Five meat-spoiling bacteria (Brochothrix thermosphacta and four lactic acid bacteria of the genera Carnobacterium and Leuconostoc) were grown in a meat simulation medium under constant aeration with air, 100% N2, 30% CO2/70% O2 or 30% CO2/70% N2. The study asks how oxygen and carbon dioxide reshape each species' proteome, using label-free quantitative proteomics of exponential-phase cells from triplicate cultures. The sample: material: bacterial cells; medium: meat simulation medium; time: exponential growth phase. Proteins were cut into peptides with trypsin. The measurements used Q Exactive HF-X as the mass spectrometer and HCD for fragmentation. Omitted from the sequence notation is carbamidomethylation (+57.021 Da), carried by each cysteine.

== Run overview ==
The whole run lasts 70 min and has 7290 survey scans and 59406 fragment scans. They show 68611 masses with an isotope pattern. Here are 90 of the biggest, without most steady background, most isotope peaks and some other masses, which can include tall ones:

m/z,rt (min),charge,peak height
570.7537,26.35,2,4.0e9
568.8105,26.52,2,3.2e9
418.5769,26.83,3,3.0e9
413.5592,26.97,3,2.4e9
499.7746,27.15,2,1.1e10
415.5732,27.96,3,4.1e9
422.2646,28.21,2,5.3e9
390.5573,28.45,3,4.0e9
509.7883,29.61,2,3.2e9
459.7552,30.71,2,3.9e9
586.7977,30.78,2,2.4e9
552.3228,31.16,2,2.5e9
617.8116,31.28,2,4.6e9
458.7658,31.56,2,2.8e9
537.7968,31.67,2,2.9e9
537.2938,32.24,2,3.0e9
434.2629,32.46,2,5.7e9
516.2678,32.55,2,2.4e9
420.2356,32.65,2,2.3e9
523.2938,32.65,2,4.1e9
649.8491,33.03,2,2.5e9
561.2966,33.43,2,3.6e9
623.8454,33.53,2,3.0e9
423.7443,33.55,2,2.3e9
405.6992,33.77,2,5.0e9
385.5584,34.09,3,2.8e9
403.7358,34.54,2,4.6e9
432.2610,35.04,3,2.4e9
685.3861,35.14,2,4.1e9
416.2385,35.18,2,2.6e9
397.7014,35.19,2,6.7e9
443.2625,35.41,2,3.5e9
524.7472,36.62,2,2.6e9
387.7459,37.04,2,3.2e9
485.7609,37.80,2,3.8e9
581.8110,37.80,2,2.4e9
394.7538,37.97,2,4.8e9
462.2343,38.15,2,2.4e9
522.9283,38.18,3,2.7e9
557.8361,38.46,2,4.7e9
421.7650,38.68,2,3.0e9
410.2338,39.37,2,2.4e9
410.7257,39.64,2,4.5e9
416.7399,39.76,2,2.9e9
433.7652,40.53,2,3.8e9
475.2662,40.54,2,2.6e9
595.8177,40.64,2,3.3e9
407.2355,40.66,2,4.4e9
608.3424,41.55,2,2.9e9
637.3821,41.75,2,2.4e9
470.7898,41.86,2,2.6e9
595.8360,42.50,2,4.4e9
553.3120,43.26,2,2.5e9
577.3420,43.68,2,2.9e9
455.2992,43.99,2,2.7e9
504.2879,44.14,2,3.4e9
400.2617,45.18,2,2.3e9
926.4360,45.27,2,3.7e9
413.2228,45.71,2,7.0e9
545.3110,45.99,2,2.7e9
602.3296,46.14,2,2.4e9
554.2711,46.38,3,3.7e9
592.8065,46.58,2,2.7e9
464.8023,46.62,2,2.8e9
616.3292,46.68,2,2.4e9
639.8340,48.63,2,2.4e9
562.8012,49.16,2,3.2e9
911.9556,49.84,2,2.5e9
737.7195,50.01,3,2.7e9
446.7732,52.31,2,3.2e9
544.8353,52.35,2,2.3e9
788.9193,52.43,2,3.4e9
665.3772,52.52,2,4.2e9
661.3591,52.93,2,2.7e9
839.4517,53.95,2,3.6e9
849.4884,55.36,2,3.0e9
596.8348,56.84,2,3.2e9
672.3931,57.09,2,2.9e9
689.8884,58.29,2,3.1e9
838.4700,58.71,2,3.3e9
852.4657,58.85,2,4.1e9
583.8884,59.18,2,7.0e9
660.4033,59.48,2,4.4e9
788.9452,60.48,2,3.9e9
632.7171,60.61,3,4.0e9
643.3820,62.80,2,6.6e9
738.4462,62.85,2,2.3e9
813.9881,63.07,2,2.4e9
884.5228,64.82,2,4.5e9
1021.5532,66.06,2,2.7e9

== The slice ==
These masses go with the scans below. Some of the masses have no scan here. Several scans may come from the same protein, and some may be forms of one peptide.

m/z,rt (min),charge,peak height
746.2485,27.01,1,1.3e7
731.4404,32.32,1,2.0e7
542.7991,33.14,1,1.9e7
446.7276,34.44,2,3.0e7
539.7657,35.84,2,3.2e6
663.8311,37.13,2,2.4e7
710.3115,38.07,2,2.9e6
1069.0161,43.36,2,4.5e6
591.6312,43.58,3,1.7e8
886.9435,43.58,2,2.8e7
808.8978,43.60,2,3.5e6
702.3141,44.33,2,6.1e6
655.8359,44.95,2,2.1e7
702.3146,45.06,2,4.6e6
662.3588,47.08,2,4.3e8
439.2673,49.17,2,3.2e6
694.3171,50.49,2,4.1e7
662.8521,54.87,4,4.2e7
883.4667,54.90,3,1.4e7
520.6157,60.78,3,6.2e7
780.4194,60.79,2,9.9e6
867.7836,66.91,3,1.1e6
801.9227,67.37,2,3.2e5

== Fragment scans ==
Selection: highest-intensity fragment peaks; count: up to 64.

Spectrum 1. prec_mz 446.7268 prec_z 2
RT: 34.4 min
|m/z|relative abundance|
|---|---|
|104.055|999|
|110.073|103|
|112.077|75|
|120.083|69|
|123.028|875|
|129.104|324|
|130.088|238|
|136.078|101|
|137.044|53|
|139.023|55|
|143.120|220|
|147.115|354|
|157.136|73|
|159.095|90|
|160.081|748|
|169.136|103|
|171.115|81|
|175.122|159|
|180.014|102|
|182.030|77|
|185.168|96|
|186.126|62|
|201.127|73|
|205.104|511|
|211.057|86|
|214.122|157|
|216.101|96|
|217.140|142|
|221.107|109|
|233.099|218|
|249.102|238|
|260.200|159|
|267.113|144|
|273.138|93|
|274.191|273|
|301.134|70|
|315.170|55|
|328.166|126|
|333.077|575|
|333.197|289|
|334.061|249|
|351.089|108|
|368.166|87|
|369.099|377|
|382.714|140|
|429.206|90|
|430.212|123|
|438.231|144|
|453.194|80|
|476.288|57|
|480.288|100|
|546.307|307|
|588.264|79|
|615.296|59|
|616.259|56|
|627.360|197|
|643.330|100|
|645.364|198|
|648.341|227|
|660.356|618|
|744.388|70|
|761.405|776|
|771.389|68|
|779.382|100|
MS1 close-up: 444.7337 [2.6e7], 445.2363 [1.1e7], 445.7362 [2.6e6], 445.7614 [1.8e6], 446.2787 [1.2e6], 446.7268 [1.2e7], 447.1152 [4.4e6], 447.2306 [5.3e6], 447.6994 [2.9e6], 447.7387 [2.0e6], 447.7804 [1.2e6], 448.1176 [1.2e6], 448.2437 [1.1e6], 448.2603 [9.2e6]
Fragment matches: y1 147.115 | y2 333.197 | y4 546.307 | y5 660.356 | y6 761.405 | b2 233.099 | y1-H2O 129.104 | y1-NH3 130.088 | y3-NH3 430.212 | y5-NH3 643.330 | a2 205.104 | int. TNV 315.170 | int. NVN 328.166 | M immonium 104.055 | W immonium 159.095
Candidate: MTNVNWK
Assignment confidence: confident
From: Putative promiscuous peptidase/deacylase (BTBSAS_100030, A0A2X0S351)

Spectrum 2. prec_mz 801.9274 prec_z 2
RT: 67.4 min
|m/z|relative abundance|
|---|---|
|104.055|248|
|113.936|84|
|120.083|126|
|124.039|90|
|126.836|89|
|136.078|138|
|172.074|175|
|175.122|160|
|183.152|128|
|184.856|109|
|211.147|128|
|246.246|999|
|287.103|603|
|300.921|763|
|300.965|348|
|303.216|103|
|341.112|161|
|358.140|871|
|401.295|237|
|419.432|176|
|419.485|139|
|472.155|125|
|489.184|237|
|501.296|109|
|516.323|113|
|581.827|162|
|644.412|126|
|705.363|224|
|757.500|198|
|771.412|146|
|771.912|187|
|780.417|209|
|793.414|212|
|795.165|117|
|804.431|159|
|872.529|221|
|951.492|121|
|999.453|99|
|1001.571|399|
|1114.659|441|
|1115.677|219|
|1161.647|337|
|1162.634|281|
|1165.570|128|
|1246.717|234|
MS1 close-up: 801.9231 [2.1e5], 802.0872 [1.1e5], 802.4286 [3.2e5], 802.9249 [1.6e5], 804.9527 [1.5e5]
Fragment matches: y1 175.122 | y3 401.295 | y4 516.323 | y5 644.412 | y6 757.500 | y7 872.529 | y8 1001.571 | y8++ 501.296 | y9 1114.659 | b1 172.074 | b2 287.103 | b3 358.140 | b4 489.184 | b3-NH3 341.112 | b4-NH3 472.155 | precursor-NH3++ 793.414 | M immonium 104.055
Candidate: [Carbamyl]-QDAMLEDLKDLLR
Assignment confidence: fairly confident
From: Putative promiscuous peptidase/deacylase (BTBSAS_100030, A0A2X0S351)

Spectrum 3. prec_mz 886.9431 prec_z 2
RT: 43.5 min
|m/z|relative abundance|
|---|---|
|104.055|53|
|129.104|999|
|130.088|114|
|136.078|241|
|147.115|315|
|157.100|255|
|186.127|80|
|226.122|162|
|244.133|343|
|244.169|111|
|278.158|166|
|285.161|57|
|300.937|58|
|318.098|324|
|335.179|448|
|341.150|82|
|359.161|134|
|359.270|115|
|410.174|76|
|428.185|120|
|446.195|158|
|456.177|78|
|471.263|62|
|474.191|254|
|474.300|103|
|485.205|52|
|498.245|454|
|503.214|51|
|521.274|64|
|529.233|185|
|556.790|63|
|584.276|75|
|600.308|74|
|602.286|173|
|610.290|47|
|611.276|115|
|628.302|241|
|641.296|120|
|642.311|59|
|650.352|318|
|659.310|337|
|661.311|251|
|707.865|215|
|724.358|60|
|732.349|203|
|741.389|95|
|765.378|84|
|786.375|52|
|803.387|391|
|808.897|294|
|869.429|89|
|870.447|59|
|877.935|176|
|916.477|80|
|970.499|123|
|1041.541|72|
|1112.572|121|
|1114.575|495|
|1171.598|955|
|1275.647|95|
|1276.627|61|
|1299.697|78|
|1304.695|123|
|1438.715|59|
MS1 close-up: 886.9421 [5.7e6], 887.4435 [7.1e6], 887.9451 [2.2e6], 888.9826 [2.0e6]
Fragment matches: y1 147.115 | y2 278.158 | y3 335.179 | y4 498.245 | y5 661.311 | y6 732.349 | y7 803.387 | y8 916.477 | y10 1114.575 | y11 1171.598 | y12 1299.697 | y12++ 650.352 | y13++ 707.865 | y14++ 765.378 | y15++ 808.897 | b2 157.100 | b3 244.133 | b4 359.161 | b5 474.191 | b6 602.286 | b7 659.310 | b10 970.499 | b11 1041.541 | b11++ 521.274 | b12 1112.572 | b12++ 556.790 | b13 1275.647 | b14 1438.715 | y1-NH3 130.088 | b3-H2O 226.122 | b4-H2O 341.150 | b5-H2O 456.177 | b6-H2O 584.276 | b7-H2O 641.296 | a2 129.104 | a5 446.195 | precursor-H2O++ 877.935 | int. KG 186.127 | int. SDD 318.098 | M immonium 104.055 | Y immonium 136.078
Candidate: GVSDDKGPTIAAYYGMK
Assignment confidence: confident
From: Putative promiscuous peptidase/deacylase (BTBSAS_100030, A0A2X0S351)

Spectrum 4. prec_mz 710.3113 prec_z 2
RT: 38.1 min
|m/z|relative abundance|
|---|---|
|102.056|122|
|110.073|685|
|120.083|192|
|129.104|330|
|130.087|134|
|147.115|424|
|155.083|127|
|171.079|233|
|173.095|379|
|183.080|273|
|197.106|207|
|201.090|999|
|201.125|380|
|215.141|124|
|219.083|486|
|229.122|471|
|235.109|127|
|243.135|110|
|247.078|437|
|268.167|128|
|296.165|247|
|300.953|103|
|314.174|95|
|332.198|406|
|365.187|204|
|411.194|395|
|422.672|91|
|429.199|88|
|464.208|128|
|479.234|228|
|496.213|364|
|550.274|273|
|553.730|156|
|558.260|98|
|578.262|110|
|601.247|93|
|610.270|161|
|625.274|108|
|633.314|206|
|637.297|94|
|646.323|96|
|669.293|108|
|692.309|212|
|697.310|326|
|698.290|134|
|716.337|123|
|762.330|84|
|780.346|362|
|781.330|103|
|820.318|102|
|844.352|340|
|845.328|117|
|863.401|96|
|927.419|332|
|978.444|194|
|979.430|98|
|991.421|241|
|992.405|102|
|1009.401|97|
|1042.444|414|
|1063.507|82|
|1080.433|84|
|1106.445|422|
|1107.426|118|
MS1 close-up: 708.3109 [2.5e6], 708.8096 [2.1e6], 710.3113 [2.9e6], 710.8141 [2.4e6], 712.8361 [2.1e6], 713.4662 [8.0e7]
Fragment matches: y1 147.115 | y3 332.198 | y4 479.234 | y5 550.274 | y7 844.352 | y7++ 422.672 | y8 991.421 | y8++ 496.213 | y9 1106.445 | y9++ 553.730 | y10++ 610.270 | b2 201.090 | b3 314.174 | b4 429.199 | y1-H2O 129.104 | y1-NH3 130.087 | y7-CH4SO 780.346 | y8-CH4SO 927.419 | y9-CH4SO 1042.444 | b2-H2O 183.080 | b3-H2O 296.165 | b4-H2O 411.194 | b5-H2O 558.260 | a1 102.056 | a2 173.095 | int. LD-CO 201.125 | int. AM[Oxidation] 219.083 | int. LD 229.122 | F immonium 120.083
Candidate: EALDFM[Dioxidation]MAM[Oxidation]GQK
Assignment confidence: tentative
Runners-up: EALDFMM[Dioxidation]AM[Oxidation]GQK - doubtful
Localization is not certain.
From: Putative promiscuous peptidase/deacylase (BTBSAS_100030, A0A2X0S351)

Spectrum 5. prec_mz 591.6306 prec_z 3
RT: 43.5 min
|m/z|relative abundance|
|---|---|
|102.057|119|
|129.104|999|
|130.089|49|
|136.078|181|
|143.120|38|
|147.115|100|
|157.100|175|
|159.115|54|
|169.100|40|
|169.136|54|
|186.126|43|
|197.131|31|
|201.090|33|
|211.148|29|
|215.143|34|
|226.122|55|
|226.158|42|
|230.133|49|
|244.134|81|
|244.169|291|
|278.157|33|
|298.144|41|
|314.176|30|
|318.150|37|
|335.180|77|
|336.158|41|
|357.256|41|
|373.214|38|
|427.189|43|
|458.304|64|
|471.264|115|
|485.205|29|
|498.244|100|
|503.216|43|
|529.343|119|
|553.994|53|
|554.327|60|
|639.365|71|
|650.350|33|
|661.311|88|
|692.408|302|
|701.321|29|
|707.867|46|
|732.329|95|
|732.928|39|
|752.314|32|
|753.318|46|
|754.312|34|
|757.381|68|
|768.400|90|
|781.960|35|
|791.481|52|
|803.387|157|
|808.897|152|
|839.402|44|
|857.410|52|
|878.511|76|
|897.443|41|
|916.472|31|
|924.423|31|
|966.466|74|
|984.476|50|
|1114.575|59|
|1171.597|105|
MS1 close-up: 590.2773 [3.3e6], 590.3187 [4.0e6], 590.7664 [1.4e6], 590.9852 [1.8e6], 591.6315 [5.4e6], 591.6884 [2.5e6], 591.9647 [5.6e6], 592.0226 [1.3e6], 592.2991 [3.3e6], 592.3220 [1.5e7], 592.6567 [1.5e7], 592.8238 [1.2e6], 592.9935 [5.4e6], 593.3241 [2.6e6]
Same neutral mass as scan 3, at another charge and at about the same time. Recurring here: that scan's y5, y7, y8, y10, y11, y12++, y13++ and y15++.
Fragment matches: y1 147.115 | y2 278.157 | y3 335.180 | y4 498.244 | y5 661.311 | y7 803.387 | y8 916.472 | y10 1114.575 | y11 1171.597 | y12++ 650.350 | y13++ 707.867 | y15++ 808.897 | b2 157.100 | b3 244.134 | b9 857.410 | y1-NH3 130.089 | y3-NH3 318.150 | b3-H2O 226.122 | b9-H2O 839.402 | a2 129.104 | int. TI-H2O 197.131 | int. TI 215.143 | Y immonium 136.078
Candidate: GVSDDKGPTIAAYYGMK
Assignment confidence: confident
From: Putative promiscuous peptidase/deacylase (BTBSAS_100030, A0A2X0S351)
Another precursor seems to contribute: GKVDAPAEESVYATLPK (3+), giving b2 186.126 | y2 244.169 | y3 357.256 | y4 458.304 | b5 471.264 | y5 529.343 | y6 692.408 | b8 768.400 | y7 791.481 | y8 878.511 | b9 897.443 | b10 984.476

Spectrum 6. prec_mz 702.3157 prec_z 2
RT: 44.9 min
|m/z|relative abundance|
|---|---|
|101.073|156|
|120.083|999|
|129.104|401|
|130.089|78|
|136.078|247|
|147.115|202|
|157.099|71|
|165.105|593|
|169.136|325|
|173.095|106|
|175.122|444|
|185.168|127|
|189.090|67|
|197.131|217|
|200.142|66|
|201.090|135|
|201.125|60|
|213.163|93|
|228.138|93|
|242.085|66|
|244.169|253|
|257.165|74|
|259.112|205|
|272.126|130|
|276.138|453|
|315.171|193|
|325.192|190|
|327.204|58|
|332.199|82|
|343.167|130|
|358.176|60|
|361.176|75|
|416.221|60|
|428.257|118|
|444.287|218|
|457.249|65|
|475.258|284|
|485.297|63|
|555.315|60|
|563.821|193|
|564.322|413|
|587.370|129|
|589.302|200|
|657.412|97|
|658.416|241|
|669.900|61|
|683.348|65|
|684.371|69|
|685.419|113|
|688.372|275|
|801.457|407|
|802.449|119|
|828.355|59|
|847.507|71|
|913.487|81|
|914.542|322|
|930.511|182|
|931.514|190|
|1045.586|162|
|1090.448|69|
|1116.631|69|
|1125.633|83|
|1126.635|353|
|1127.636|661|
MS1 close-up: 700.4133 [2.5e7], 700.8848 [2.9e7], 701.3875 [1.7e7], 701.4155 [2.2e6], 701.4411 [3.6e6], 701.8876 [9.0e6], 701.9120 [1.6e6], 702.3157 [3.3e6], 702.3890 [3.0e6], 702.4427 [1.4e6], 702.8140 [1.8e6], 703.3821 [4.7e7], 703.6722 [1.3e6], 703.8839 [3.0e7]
Fragment matches: y1 147.115 | y3 332.199 | y7 828.355 | y9 1090.448 | b2 201.090 | y1-H2O 129.104 | y1-NH3 130.089 | y2-H2O 257.165 | y3-NH3 315.171 | a2 173.095 | Q immonium 101.073 | F immonium 120.083
Candidate: EALDFM[Oxidation]M[Oxidation]AMGQK
Assignment confidence: tentative
Runners-up: EALDFM[Oxidation]MAM[Oxidation]GQK - doubtful; EALDFMM[Oxidation]AM[Oxidation]GQK - doubtful
Localization is not certain.
From: Putative promiscuous peptidase/deacylase (BTBSAS_100030, A0A2X0S351)

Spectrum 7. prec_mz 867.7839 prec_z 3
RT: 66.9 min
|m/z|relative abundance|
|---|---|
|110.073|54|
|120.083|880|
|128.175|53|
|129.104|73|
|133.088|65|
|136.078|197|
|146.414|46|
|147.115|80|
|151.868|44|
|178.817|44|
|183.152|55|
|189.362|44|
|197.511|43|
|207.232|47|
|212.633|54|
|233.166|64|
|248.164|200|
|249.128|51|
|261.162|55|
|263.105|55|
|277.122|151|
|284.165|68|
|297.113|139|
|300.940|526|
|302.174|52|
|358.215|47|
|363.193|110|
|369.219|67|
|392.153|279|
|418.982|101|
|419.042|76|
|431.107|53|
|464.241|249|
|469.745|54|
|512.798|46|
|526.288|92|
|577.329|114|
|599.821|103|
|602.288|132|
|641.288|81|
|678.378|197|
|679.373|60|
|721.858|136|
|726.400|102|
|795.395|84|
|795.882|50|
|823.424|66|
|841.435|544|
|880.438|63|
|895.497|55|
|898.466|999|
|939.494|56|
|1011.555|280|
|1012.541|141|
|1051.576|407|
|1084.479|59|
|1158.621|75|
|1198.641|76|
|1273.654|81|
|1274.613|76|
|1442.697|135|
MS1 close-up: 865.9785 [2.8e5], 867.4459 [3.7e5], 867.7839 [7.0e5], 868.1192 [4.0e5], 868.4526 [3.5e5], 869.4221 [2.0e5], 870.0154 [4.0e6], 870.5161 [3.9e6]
Fragment matches: y1 147.115 | y2 248.164 | y3 363.193 | y4 464.241 | y5 577.329 | y6 678.378 | y8 898.466 | y9 1011.555 | y10 1158.621 | y11 1273.654 | b7 726.400 | b8 841.435 | b9++ 469.745 | b10 1051.576 | b10++ 526.288 | b11 1198.641 | b11++ 599.821 | b13 1442.697 | b13++ 721.858 | b14++ 795.395 | b16++ 880.438 | b8-H2O 823.424 | a2 129.104 | int. LF-CO 233.166 | int. FE-CO 249.128 | int. LF 261.162 | int. DF 263.105 | int. FE 277.122 | int. PLF 358.215 | int. FED 392.153 | int. PLFED 602.288 | H immonium 110.073 | F immonium 120.083 | Y immonium 136.078
Candidate: GVTIHFADPLFEDFIGYTITDTK selected as M+1
Assignment confidence: confident
From: DUF2283 domain-containing protein (BTBSAS_180045, A0A1D2KW57)

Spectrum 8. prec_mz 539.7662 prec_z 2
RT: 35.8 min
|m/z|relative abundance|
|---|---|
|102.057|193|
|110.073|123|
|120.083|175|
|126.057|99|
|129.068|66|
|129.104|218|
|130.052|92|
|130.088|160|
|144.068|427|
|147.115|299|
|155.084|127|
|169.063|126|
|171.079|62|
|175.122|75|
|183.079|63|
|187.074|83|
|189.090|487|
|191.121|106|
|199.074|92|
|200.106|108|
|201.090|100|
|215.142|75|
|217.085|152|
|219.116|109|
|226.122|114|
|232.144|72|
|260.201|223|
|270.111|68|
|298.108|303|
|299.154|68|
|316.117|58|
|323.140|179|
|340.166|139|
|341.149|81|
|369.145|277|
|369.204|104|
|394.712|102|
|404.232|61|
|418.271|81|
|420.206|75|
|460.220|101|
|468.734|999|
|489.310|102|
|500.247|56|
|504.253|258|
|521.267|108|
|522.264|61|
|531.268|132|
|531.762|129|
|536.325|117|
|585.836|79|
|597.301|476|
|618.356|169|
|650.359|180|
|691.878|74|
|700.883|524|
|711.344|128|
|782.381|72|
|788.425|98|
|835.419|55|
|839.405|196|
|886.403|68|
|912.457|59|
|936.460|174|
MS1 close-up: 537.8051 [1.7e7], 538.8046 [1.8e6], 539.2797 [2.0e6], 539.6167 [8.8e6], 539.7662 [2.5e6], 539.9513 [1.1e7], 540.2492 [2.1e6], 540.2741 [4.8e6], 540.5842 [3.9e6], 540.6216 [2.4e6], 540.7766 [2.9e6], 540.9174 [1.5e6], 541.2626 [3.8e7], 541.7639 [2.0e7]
Fragment matches: y1 147.115 | y2 260.201 | y7 835.419 | y1-NH3 130.088 | b3-NH3 298.108
Candidate: QDAM[Oxidation]LEDLK
Assignment confidence: fairly confident
From: Putative promiscuous peptidase/deacylase (BTBSAS_100030, A0A2X0S351)

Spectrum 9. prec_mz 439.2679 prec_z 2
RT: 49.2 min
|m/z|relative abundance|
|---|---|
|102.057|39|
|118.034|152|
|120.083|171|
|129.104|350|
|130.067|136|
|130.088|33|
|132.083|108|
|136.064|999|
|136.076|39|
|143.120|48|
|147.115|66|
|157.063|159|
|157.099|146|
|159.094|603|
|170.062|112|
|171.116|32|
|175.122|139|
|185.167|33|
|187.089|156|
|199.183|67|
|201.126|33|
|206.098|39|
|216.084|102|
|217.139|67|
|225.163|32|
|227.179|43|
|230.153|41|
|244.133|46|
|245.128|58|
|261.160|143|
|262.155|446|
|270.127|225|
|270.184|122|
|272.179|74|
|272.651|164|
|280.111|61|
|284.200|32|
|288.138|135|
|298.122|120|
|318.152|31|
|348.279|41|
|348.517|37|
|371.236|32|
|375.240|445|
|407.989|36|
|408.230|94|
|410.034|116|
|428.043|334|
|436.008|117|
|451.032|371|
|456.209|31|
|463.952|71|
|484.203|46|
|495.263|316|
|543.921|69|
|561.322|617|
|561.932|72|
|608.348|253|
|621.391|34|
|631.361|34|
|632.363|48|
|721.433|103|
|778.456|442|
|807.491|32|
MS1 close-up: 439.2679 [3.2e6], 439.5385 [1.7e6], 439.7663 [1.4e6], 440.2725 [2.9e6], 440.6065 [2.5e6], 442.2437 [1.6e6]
Fragment matches: y1 147.115 | y2 261.160 | y3 408.230 | y4 495.263 | y5 608.348 | y6 721.433 | y7 778.456 | b2 157.099 | b3 270.184 | y1-NH3 130.088 | y2-NH3 244.133 | a2 129.104 | int. GLL 284.200 | int. GLLS 371.236 | F immonium 120.083
Candidate: VGLLSFNK
Assignment confidence: confident
From: Putative promiscuous peptidase/deacylase (BTBSAS_100030, A0A2X0S351)

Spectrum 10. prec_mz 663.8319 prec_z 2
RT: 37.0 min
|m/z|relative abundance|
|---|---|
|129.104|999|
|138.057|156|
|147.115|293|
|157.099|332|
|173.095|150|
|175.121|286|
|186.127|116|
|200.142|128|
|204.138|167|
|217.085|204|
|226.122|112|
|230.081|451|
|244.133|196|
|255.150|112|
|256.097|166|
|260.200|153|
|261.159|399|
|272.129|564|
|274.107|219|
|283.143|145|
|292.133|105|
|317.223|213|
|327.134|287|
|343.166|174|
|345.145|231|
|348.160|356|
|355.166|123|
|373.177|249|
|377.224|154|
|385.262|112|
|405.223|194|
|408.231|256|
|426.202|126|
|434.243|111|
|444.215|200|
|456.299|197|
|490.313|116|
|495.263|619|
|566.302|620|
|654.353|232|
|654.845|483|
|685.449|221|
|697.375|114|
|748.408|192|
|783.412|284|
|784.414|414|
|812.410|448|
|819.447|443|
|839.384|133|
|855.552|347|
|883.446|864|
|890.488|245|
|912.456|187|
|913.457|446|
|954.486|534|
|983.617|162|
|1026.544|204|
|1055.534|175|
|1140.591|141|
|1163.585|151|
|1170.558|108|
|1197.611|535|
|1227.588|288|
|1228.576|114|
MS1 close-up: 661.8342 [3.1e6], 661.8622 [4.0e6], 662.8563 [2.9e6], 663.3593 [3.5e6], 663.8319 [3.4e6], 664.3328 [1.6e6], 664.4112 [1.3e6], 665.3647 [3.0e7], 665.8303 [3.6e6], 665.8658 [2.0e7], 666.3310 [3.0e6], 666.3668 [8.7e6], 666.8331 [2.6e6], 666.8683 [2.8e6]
Fragment matches: y1 147.115 | y2 261.159 | y3 408.231 | y4 495.263 | y5 566.302 | y7 812.410 | y8 883.446 | y9 954.486 | y10 1055.534 | y11 1170.558 | y12 1227.588 | b2 157.099 | b3 272.129 | b4 373.177 | b5 444.215 | y7-CH4SO 748.408 | y8-CH4SO 819.447 | y9-CH4SO 890.488 | y12-CH4SO 1163.585 | b4-H2O 355.166 | b5-H2O 426.202 | a2 129.104 | a3 244.133 | int. TA 173.095 | int. DT 217.085 | int. GDT-H2O 256.097 | int. GDT 274.107 | int. GDTA 345.145
Candidate: VGDTAAM[Oxidation]VASFNK
Assignment confidence: confident
From: Putative promiscuous peptidase/deacylase (BTBSAS_100030, A0A2X0S351)

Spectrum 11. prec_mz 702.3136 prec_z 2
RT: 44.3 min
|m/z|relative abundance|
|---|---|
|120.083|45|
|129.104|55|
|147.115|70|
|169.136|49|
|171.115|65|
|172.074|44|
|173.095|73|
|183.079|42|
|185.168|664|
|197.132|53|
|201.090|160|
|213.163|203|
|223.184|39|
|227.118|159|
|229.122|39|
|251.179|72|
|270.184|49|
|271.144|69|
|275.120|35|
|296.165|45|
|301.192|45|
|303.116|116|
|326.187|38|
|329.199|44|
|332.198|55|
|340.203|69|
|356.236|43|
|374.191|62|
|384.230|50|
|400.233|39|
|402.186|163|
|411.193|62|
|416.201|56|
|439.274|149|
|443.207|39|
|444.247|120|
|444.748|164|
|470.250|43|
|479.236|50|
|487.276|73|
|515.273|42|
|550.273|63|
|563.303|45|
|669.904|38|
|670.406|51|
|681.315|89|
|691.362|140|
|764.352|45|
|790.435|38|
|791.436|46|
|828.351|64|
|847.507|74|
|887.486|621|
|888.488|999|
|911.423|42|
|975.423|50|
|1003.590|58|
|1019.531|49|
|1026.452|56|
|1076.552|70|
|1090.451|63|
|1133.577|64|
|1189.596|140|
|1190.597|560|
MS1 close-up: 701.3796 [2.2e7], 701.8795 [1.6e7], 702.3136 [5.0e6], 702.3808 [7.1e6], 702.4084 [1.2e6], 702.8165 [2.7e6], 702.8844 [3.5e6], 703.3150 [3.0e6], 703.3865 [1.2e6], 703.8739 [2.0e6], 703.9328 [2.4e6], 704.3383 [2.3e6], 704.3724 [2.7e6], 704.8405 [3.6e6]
Fragment matches: y1 147.115 | y3 332.198 | y4 479.236 | y5 550.273 | y6 681.315 | y7 828.351 | y8 975.423 | y9 1090.451 | b2 201.090 | y1-H2O 129.104 | y7-CH4SO 764.352 | y8-CH4SO 911.423 | y9-CH4SO 1026.452 | b2-H2O 183.079 | b3-H2O 296.165 | b4-H2O 411.193 | a2 173.095 | F immonium 120.083
Candidate: EALDFM[Oxidation]MAM[Oxidation]GQK
Assignment confidence: fairly confident
From: Putative promiscuous peptidase/deacylase (BTBSAS_100030, A0A2X0S351)
Another precursor seems to contribute: VIGGGMPVGAYAGPR (2+), giving b2 213.163 | b3 270.184 | y3 329.199 | b5 384.230 | y4 400.233 | b6 515.273 | y5 563.303 | y7 691.362 | y8 790.435 | y9 887.486 | y13 1189.596

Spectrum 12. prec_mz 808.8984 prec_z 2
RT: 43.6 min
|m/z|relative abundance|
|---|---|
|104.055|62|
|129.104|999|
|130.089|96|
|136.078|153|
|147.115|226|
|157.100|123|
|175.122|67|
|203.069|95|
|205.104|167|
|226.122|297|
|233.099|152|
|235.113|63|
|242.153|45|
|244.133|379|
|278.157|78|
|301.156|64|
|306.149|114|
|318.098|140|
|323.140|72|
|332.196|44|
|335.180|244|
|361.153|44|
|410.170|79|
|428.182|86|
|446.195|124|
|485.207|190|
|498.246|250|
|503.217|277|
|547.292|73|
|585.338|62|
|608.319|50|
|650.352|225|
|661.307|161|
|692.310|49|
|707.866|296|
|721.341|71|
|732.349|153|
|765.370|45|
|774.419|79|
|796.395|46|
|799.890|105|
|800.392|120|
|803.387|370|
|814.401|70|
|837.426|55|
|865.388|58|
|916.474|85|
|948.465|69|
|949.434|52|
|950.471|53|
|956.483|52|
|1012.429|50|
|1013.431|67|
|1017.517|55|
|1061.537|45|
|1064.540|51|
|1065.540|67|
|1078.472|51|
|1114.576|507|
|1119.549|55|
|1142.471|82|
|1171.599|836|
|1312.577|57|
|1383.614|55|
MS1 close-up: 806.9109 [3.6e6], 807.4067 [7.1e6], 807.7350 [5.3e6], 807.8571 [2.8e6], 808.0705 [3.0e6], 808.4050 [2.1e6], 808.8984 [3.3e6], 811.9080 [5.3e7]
Relative to scan 5, the neutral mass is about 156.09 Da lighter. The two peak together, so the shorter may have broken off the longer in the ion source. Recurring here: that scan's y4, y5, y7, y8, y10, y11, y12++ and y13++.
Fragment matches: y1 147.115 | y2 278.157 | y3 335.180 | y4 498.246 | y5 661.307 | y6 732.349 | y7 803.387 | y8 916.474 | y9 1017.517 | y10 1114.576 | y11 1171.599 | y12++ 650.352 | y13++ 707.866 | b2 203.069 | b3 318.098 | b4 446.195 | b5 503.217 | b8 814.401 | b10 956.483 | b11 1119.549 | y1-H2O 129.104 | y1-NH3 130.089 | b4-H2O 428.182 | b5-H2O 485.207 | b8-H2O 796.395 | precursor-H2O++ 799.890 | int. AY 235.113 | int. DK 244.133 | int. DKG 301.156 | int. AAY 306.149 | M immonium 104.055 | Y immonium 136.078 | precursor-H2O++ isotope 800.392
Candidate: SDDKGPTIAAYYGMK
Assignment confidence: confident
From: Putative promiscuous peptidase/deacylase (BTBSAS_100030, A0A2X0S351)

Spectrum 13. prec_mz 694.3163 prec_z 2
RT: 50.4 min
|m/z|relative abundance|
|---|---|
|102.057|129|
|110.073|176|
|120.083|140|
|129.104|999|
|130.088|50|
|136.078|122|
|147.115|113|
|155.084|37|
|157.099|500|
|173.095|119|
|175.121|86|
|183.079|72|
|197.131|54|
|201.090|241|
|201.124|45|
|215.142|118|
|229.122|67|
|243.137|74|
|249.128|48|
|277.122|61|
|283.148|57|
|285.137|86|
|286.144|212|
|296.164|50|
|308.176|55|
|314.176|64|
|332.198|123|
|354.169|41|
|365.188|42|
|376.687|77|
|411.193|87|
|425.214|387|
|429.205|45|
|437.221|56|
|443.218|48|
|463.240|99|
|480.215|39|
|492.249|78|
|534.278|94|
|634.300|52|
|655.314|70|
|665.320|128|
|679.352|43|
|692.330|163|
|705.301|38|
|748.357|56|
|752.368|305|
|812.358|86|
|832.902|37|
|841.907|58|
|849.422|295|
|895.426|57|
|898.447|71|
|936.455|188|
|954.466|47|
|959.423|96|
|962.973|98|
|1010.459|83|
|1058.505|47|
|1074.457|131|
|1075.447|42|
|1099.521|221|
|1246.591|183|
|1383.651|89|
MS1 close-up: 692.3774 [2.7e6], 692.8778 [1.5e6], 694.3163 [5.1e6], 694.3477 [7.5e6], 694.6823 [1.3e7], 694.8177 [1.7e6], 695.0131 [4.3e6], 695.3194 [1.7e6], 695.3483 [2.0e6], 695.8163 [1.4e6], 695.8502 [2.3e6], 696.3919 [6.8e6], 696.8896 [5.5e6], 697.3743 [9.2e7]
Against scan 11, this peptide measures about 15.99 Da lighter. Recurring here: that scan's b2, y1 and y3. Moved by the same mass: scan 11's y4 to 463.240, y5 to 534.278, y6 to 665.320, y7 to 812.358, y8 to 959.423.
Fragment matches: y1 147.115 | y3 332.198 | y4 463.240 | y5 534.278 | y6 665.320 | y7 812.358 | y8 959.423 | y8++ 480.215 | y9 1074.457 | b2 201.090 | b3 314.176 | b4 429.205 | y1-H2O 129.104 | y1-NH3 130.088 | y7-CH4SO 748.357 | y8-CH4SO 895.426 | y9-CH4SO 1010.459 | b2-H2O 183.079 | b3-H2O 296.164 | b4-H2O 411.193 | b6-H2O 705.301 | a1 102.057 | a2 173.095 | F immonium 120.083
Candidate: EALDFM[Oxidation]MAMGQK
Assignment confidence: confident
From: Putative promiscuous peptidase/deacylase (BTBSAS_100030, A0A2X0S351)

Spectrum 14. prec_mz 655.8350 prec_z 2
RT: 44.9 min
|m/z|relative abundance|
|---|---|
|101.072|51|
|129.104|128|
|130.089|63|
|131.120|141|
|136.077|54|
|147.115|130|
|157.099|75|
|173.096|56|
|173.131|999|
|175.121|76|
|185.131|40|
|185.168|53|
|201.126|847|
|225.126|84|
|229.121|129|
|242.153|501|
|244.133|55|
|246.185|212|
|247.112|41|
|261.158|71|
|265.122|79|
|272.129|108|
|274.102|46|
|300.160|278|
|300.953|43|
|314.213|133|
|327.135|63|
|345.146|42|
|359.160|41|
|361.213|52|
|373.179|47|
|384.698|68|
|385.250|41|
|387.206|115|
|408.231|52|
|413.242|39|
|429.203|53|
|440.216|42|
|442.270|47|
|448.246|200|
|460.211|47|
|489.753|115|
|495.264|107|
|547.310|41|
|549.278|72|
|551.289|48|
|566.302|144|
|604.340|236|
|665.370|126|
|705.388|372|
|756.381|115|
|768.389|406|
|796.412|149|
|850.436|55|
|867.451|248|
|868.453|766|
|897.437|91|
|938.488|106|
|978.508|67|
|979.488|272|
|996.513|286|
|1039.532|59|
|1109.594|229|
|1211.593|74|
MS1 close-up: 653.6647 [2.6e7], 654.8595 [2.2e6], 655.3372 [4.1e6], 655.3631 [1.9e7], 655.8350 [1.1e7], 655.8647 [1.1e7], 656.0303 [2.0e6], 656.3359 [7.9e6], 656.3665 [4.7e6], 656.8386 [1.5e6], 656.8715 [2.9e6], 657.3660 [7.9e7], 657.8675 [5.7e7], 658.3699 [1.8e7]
Compared with scan 10, this peptide measures about 15.99 Da lighter. Recurring here: scan 10's b2, b3, b4, y1, y2, y3, y4 and y5. Shifted by that mass: that scan's y7 to 796.412, y8 to 867.451, y9 to 938.488, y10 to 1039.532, y12 to 1211.593.
Fragment matches: y1 147.115 | y2 261.158 | y3 408.231 | y4 495.264 | y5 566.302 | y6 665.370 | y7 796.412 | y8 867.451 | y9 938.488 | y10 1039.532 | y12 1211.593 | b2 157.099 | b3 272.129 | b4 373.179 | y1-NH3 130.089 | y5-NH3 549.278 | y8-NH3 850.436 | a2 129.104 | a3 244.133
Candidate: VGDTAAMVASFNK
Assignment confidence: confident
From: Putative promiscuous peptidase/deacylase (BTBSAS_100030, A0A2X0S351)
Another precursor seems to contribute: SIIQYTGVSDVK (2+), giving b2 201.126 | y2 246.185 | b3 314.213 | y3 361.213 | b4 442.270 | y4 448.246 | y6 604.340 | y7 705.388 | y8 868.453 | y9 996.513 | y10 1109.594

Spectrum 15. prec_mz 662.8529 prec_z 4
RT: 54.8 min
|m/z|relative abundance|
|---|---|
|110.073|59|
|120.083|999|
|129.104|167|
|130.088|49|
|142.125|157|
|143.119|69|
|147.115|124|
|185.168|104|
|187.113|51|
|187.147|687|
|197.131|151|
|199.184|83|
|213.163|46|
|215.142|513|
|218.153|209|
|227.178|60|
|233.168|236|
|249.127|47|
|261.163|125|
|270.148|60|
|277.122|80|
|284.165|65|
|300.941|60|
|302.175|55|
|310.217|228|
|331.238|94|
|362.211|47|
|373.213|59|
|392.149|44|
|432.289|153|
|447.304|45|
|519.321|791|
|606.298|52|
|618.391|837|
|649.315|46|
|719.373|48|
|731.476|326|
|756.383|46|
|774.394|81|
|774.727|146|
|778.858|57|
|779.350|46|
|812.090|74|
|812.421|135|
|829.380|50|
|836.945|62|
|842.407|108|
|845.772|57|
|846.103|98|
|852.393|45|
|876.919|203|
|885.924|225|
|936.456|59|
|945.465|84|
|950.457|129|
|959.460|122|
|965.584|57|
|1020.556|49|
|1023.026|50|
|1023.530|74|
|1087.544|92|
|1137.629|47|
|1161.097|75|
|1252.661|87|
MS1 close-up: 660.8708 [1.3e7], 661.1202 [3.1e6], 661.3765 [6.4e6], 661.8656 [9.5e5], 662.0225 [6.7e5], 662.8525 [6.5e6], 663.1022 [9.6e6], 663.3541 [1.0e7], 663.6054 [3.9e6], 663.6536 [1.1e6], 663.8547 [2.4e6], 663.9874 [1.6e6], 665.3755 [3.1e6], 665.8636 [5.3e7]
Fragment matches: y1 147.115 | y2 218.153 | y3 331.238 | y4 432.289 | y5 519.321 | y6 618.391 | y7 731.476 | y9 965.584 | y11 1137.629 | y12 1252.661 | y16++ 836.945 | y19++ 1023.026 | y20++ 1087.544 | y21+++ 774.394 | y22+++ 812.090 | y23+++ 845.772 | b2 215.142 | b6 719.373 | b13++ 756.383 | b15++ 842.407 | b16++ 885.924 | b17++ 959.460 | y1-H2O 129.104 | y1-NH3 130.088 | b2-H2O 197.131 | b3-H2O 310.217 | b16-H2O++ 876.919 | b17-H2O++ 950.457 | a2 187.147 | int. LV-CO 185.168 | int. LV 213.163 | int. LF-CO 233.168 | int. FE-CO 249.127 | int. LF 261.163 | int. FE 277.122 | int. STL-H2O 284.165 | int. STL 302.175 | int. TLF 362.211 | int. STLA 373.213 | int. FED 392.149 | H immonium 110.073 | F immonium 120.083 | y21+++ isotope 774.727 | y22+++ isotope 812.421 | y23+++ isotope 846.103 | y19++ isotope 1023.530
Candidate: ITLFEDEKPSHVDGDSFLVSTLAK
Assignment confidence: confident
From: Putative promiscuous peptidase/deacylase (BTBSAS_100030, A0A2X0S351)

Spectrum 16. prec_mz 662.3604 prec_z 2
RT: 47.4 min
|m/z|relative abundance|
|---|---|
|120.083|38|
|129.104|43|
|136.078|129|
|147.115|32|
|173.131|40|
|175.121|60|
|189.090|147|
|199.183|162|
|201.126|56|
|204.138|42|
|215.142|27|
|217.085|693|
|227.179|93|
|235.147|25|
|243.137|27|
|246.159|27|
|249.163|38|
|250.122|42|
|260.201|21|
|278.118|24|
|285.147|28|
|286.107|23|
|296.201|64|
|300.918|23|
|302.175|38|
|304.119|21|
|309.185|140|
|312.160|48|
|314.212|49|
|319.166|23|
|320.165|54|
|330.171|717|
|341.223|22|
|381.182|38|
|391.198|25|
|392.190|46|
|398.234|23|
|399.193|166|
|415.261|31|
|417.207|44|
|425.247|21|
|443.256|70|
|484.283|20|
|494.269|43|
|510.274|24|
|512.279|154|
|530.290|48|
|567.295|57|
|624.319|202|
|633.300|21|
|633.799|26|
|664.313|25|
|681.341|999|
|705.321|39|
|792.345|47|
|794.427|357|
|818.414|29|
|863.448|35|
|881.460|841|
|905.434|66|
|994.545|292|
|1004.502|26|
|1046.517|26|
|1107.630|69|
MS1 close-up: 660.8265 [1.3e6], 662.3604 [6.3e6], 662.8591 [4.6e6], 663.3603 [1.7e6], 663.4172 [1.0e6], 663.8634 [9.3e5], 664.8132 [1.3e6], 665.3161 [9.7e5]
Fragment matches: y1 175.121 | y2 246.159 | y4 510.274 | y5 567.295 | y6 624.319 | y7 681.341 | y8 794.427 | y9 881.460 | y10 994.545 | y11 1107.630 | b2 217.085 | b3 330.171 | b4 443.256 | b5 530.290 | y7-NH3 664.313 | y9-H2O 863.448 | b3-H2O 312.160 | b4-H2O 425.247 | b5-H2O 512.279 | a2 189.090 | a3 302.175 | a4 415.261 | int. LS-CO 173.131 | int. LL-CO 199.183 | int. LS 201.126 | int. EL-CO 215.142 | int. LL 227.179 | int. EL 243.137 | int. LLS-H2O 296.201 | int. LLS 314.212 | Y immonium 136.078
Candidate: SELLSIGGGTYAR
Assignment confidence: confident
From: Putative promiscuous peptidase/deacylase (BTBSAS_100030, A0A2X0S351)
Another precursor seems to contribute: YLDLIANEESR (2+), giving y3 391.198 | b3 392.190 | y6 705.321 | y7 818.414

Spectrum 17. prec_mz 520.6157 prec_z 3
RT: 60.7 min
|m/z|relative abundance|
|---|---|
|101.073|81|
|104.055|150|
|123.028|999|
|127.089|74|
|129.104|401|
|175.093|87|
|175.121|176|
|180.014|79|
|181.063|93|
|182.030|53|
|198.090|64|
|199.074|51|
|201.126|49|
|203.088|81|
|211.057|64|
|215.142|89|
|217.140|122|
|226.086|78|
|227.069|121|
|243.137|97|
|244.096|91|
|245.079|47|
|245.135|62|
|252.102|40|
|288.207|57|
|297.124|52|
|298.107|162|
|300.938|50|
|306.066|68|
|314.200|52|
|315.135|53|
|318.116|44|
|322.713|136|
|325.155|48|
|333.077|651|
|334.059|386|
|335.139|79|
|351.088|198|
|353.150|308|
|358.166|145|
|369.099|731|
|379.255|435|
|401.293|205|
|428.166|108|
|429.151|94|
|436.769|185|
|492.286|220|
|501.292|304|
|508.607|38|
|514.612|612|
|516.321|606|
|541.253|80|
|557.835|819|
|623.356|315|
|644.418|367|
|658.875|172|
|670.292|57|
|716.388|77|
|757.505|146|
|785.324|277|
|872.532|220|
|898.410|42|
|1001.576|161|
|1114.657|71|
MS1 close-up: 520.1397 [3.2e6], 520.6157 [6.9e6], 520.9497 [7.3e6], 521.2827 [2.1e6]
Against scan 2, this peptide measures about 43.01 Da lighter. Recurring here: that scan's y3, y4, y5, y6, y7, y8, y8++ and y9. Moved by the same mass: scan 2's b3 to 315.135.
Fragment matches: y1 175.121 | y2 288.207 | y3 401.293 | y4 516.321 | y5 644.418 | y5++ 322.713 | y6 757.505 | y6++ 379.255 | y7 872.532 | y7++ 436.769 | y8 1001.576 | y8++ 501.292 | y9 1114.657 | y9++ 557.835 | y10++ 623.356 | y11++ 658.875 | y12++ 716.388 | b2 244.096 | b3 315.135 | y5-NH3++ 314.200 | y8-H2O++ 492.286 | b2-H2O 226.086 | b2-NH3 227.069 | b3-H2O 297.124 | b3-NH3 298.107 | b4-H2O 428.166 | b4-NH3 429.151 | b5-H2O 541.253 | b6-H2O 670.292 | b7-H2O 785.324 | b8-H2O 898.410 | a1 101.073 | precursor-H2O+++ 514.612 | int. AM-CO 175.093 | int. AM 203.088 | int. LE-CO 215.142 | int. ML-CO 217.140 | int. LE 243.137 | int. ED 245.079 | int. ML 245.135 | int. DAM 318.116 | int. LED 358.166 | M immonium 104.055
Candidate: QDAMLEDLKDLLR
Assignment confidence: confident
From: Putative promiscuous peptidase/deacylase (BTBSAS_100030, A0A2X0S351)

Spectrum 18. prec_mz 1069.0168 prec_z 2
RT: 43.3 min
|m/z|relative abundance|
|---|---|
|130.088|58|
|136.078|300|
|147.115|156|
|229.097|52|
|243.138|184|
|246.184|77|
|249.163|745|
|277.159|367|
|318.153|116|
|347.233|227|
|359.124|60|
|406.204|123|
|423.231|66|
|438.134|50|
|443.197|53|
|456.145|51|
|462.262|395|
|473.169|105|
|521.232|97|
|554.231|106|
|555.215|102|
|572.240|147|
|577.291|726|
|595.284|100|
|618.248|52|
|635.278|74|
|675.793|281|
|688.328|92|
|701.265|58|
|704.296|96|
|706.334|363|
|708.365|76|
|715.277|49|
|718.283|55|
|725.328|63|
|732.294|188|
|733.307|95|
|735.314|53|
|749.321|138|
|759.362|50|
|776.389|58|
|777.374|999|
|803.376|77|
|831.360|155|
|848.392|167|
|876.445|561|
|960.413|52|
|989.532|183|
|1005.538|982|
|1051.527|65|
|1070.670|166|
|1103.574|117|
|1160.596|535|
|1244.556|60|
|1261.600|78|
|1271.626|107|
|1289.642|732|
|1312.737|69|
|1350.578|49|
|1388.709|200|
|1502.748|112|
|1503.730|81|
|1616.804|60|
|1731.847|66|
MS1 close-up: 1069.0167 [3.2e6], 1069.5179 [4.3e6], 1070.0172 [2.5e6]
Fragment matches: y1 147.115 | y2 246.184 | y3 347.233 | y4 462.262 | y5 577.291 | y6 706.334 | y7 777.374 | y8 876.445 | y9 989.532 | y10 1103.574 | y11 1160.596 | y12 1289.642 | y13 1388.709 | y14 1502.748 | y15 1616.804 | b2 277.159 | b3 406.204 | b4 521.232 | b5 635.278 | b6 749.321 | b7 848.392 | y1-NH3 130.088 | y6-H2O 688.328 | y7-H2O 759.362 | y12-H2O 1271.626 | b5-NH3 618.248 | b6-NH3 732.294 | b7-NH3 831.360 | b8-NH3 960.413 | b11-NH3 1244.556 | a2 249.163 | int. NN 229.097 | int. IE 243.138 | int. EDN 359.124 | int. DNNV 443.197 | int. EDNN 473.169 | Y immonium 136.078
Candidate: YIEDNNVEGNIVAEN[Deamidated]DTVK
Assignment confidence: confident
From: Putative promiscuous peptidase/deacylase (BTBSAS_100030, A0A2X0S351)

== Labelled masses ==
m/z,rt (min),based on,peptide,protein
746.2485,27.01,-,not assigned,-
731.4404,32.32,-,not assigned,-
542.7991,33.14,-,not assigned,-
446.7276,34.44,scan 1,MTNVNWK,Putative promiscuous peptidase/deacylase (A0A2X0S351)
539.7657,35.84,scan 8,QDAM[Oxidation]LEDLK,Putative promiscuous peptidase/deacylase (A0A2X0S351)
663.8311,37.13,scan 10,VGDTAAM[Oxidation]VASFNK,Putative promiscuous peptidase/deacylase (A0A2X0S351)
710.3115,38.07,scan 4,EALDFM[Dioxidation]MAM[Oxidation]GQK (site uncertain),Putative promiscuous peptidase/deacylase (A0A2X0S351)
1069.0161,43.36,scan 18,YIEDNNVEGNIVAEN[Deamidated]DTVK,Putative promiscuous peptidase/deacylase (A0A2X0S351)
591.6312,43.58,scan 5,GVSDDKGPTIAAYYGMK,Putative promiscuous peptidase/deacylase (A0A2X0S351)
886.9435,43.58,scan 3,GVSDDKGPTIAAYYGMK,Putative promiscuous peptidase/deacylase (A0A2X0S351)
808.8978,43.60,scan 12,SDDKGPTIAAYYGMK,Putative promiscuous peptidase/deacylase (A0A2X0S351)
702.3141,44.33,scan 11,EALDFM[Oxidation]MAM[Oxidation]GQK,Putative promiscuous peptidase/deacylase (A0A2X0S351)
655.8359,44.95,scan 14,VGDTAAMVASFNK,Putative promiscuous peptidase/deacylase (A0A2X0S351)
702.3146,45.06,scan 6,EALDFM[Oxidation]M[Oxidation]AMGQK (site uncertain),Putative promiscuous peptidase/deacylase (A0A2X0S351)
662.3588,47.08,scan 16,SELLSIGGGTYAR,Putative promiscuous peptidase/deacylase (A0A2X0S351)
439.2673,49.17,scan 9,VGLLSFNK,Putative promiscuous peptidase/deacylase (A0A2X0S351)
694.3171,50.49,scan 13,EALDFM[Oxidation]MAMGQK,Putative promiscuous peptidase/deacylase (A0A2X0S351)
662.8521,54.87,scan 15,ITLFEDEKPSHVDGDSFLVSTLAK,Putative promiscuous peptidase/deacylase (A0A2X0S351)
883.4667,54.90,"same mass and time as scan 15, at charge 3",ITLFEDEKPSHVDGDSFLVSTLAK,Putative promiscuous peptidase/deacylase (A0A2X0S351)
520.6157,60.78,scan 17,QDAMLEDLKDLLR,Putative promiscuous peptidase/deacylase (A0A2X0S351)
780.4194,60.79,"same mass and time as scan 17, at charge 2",QDAMLEDLKDLLR,Putative promiscuous peptidase/deacylase (A0A2X0S351)
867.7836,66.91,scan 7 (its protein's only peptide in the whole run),GVTIHFADPLFEDFIGYTITDTK selected as M+1,DUF2283 domain-containing protein (A0A1D2KW57) (rests on one peptide)
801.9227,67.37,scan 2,[Carbamyl]-QDAMLEDLKDLLR,Putative promiscuous peptidase/deacylase (A0A2X0S351)

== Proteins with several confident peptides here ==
- Scans 1, 2, 3, 4, 5, 6, 8, 9, 10, 11, 12, 13, 14, 15, 16, 17 and 18: 11 peptides of Putative promiscuous peptidase/deacylase (BTBSAS_100030, A0A2X0S351). These scans cover residues 1-7, 14-26, 48-59, 116-132, 232-263, 334-341, 376-399 and 409-421 of its 468 residues.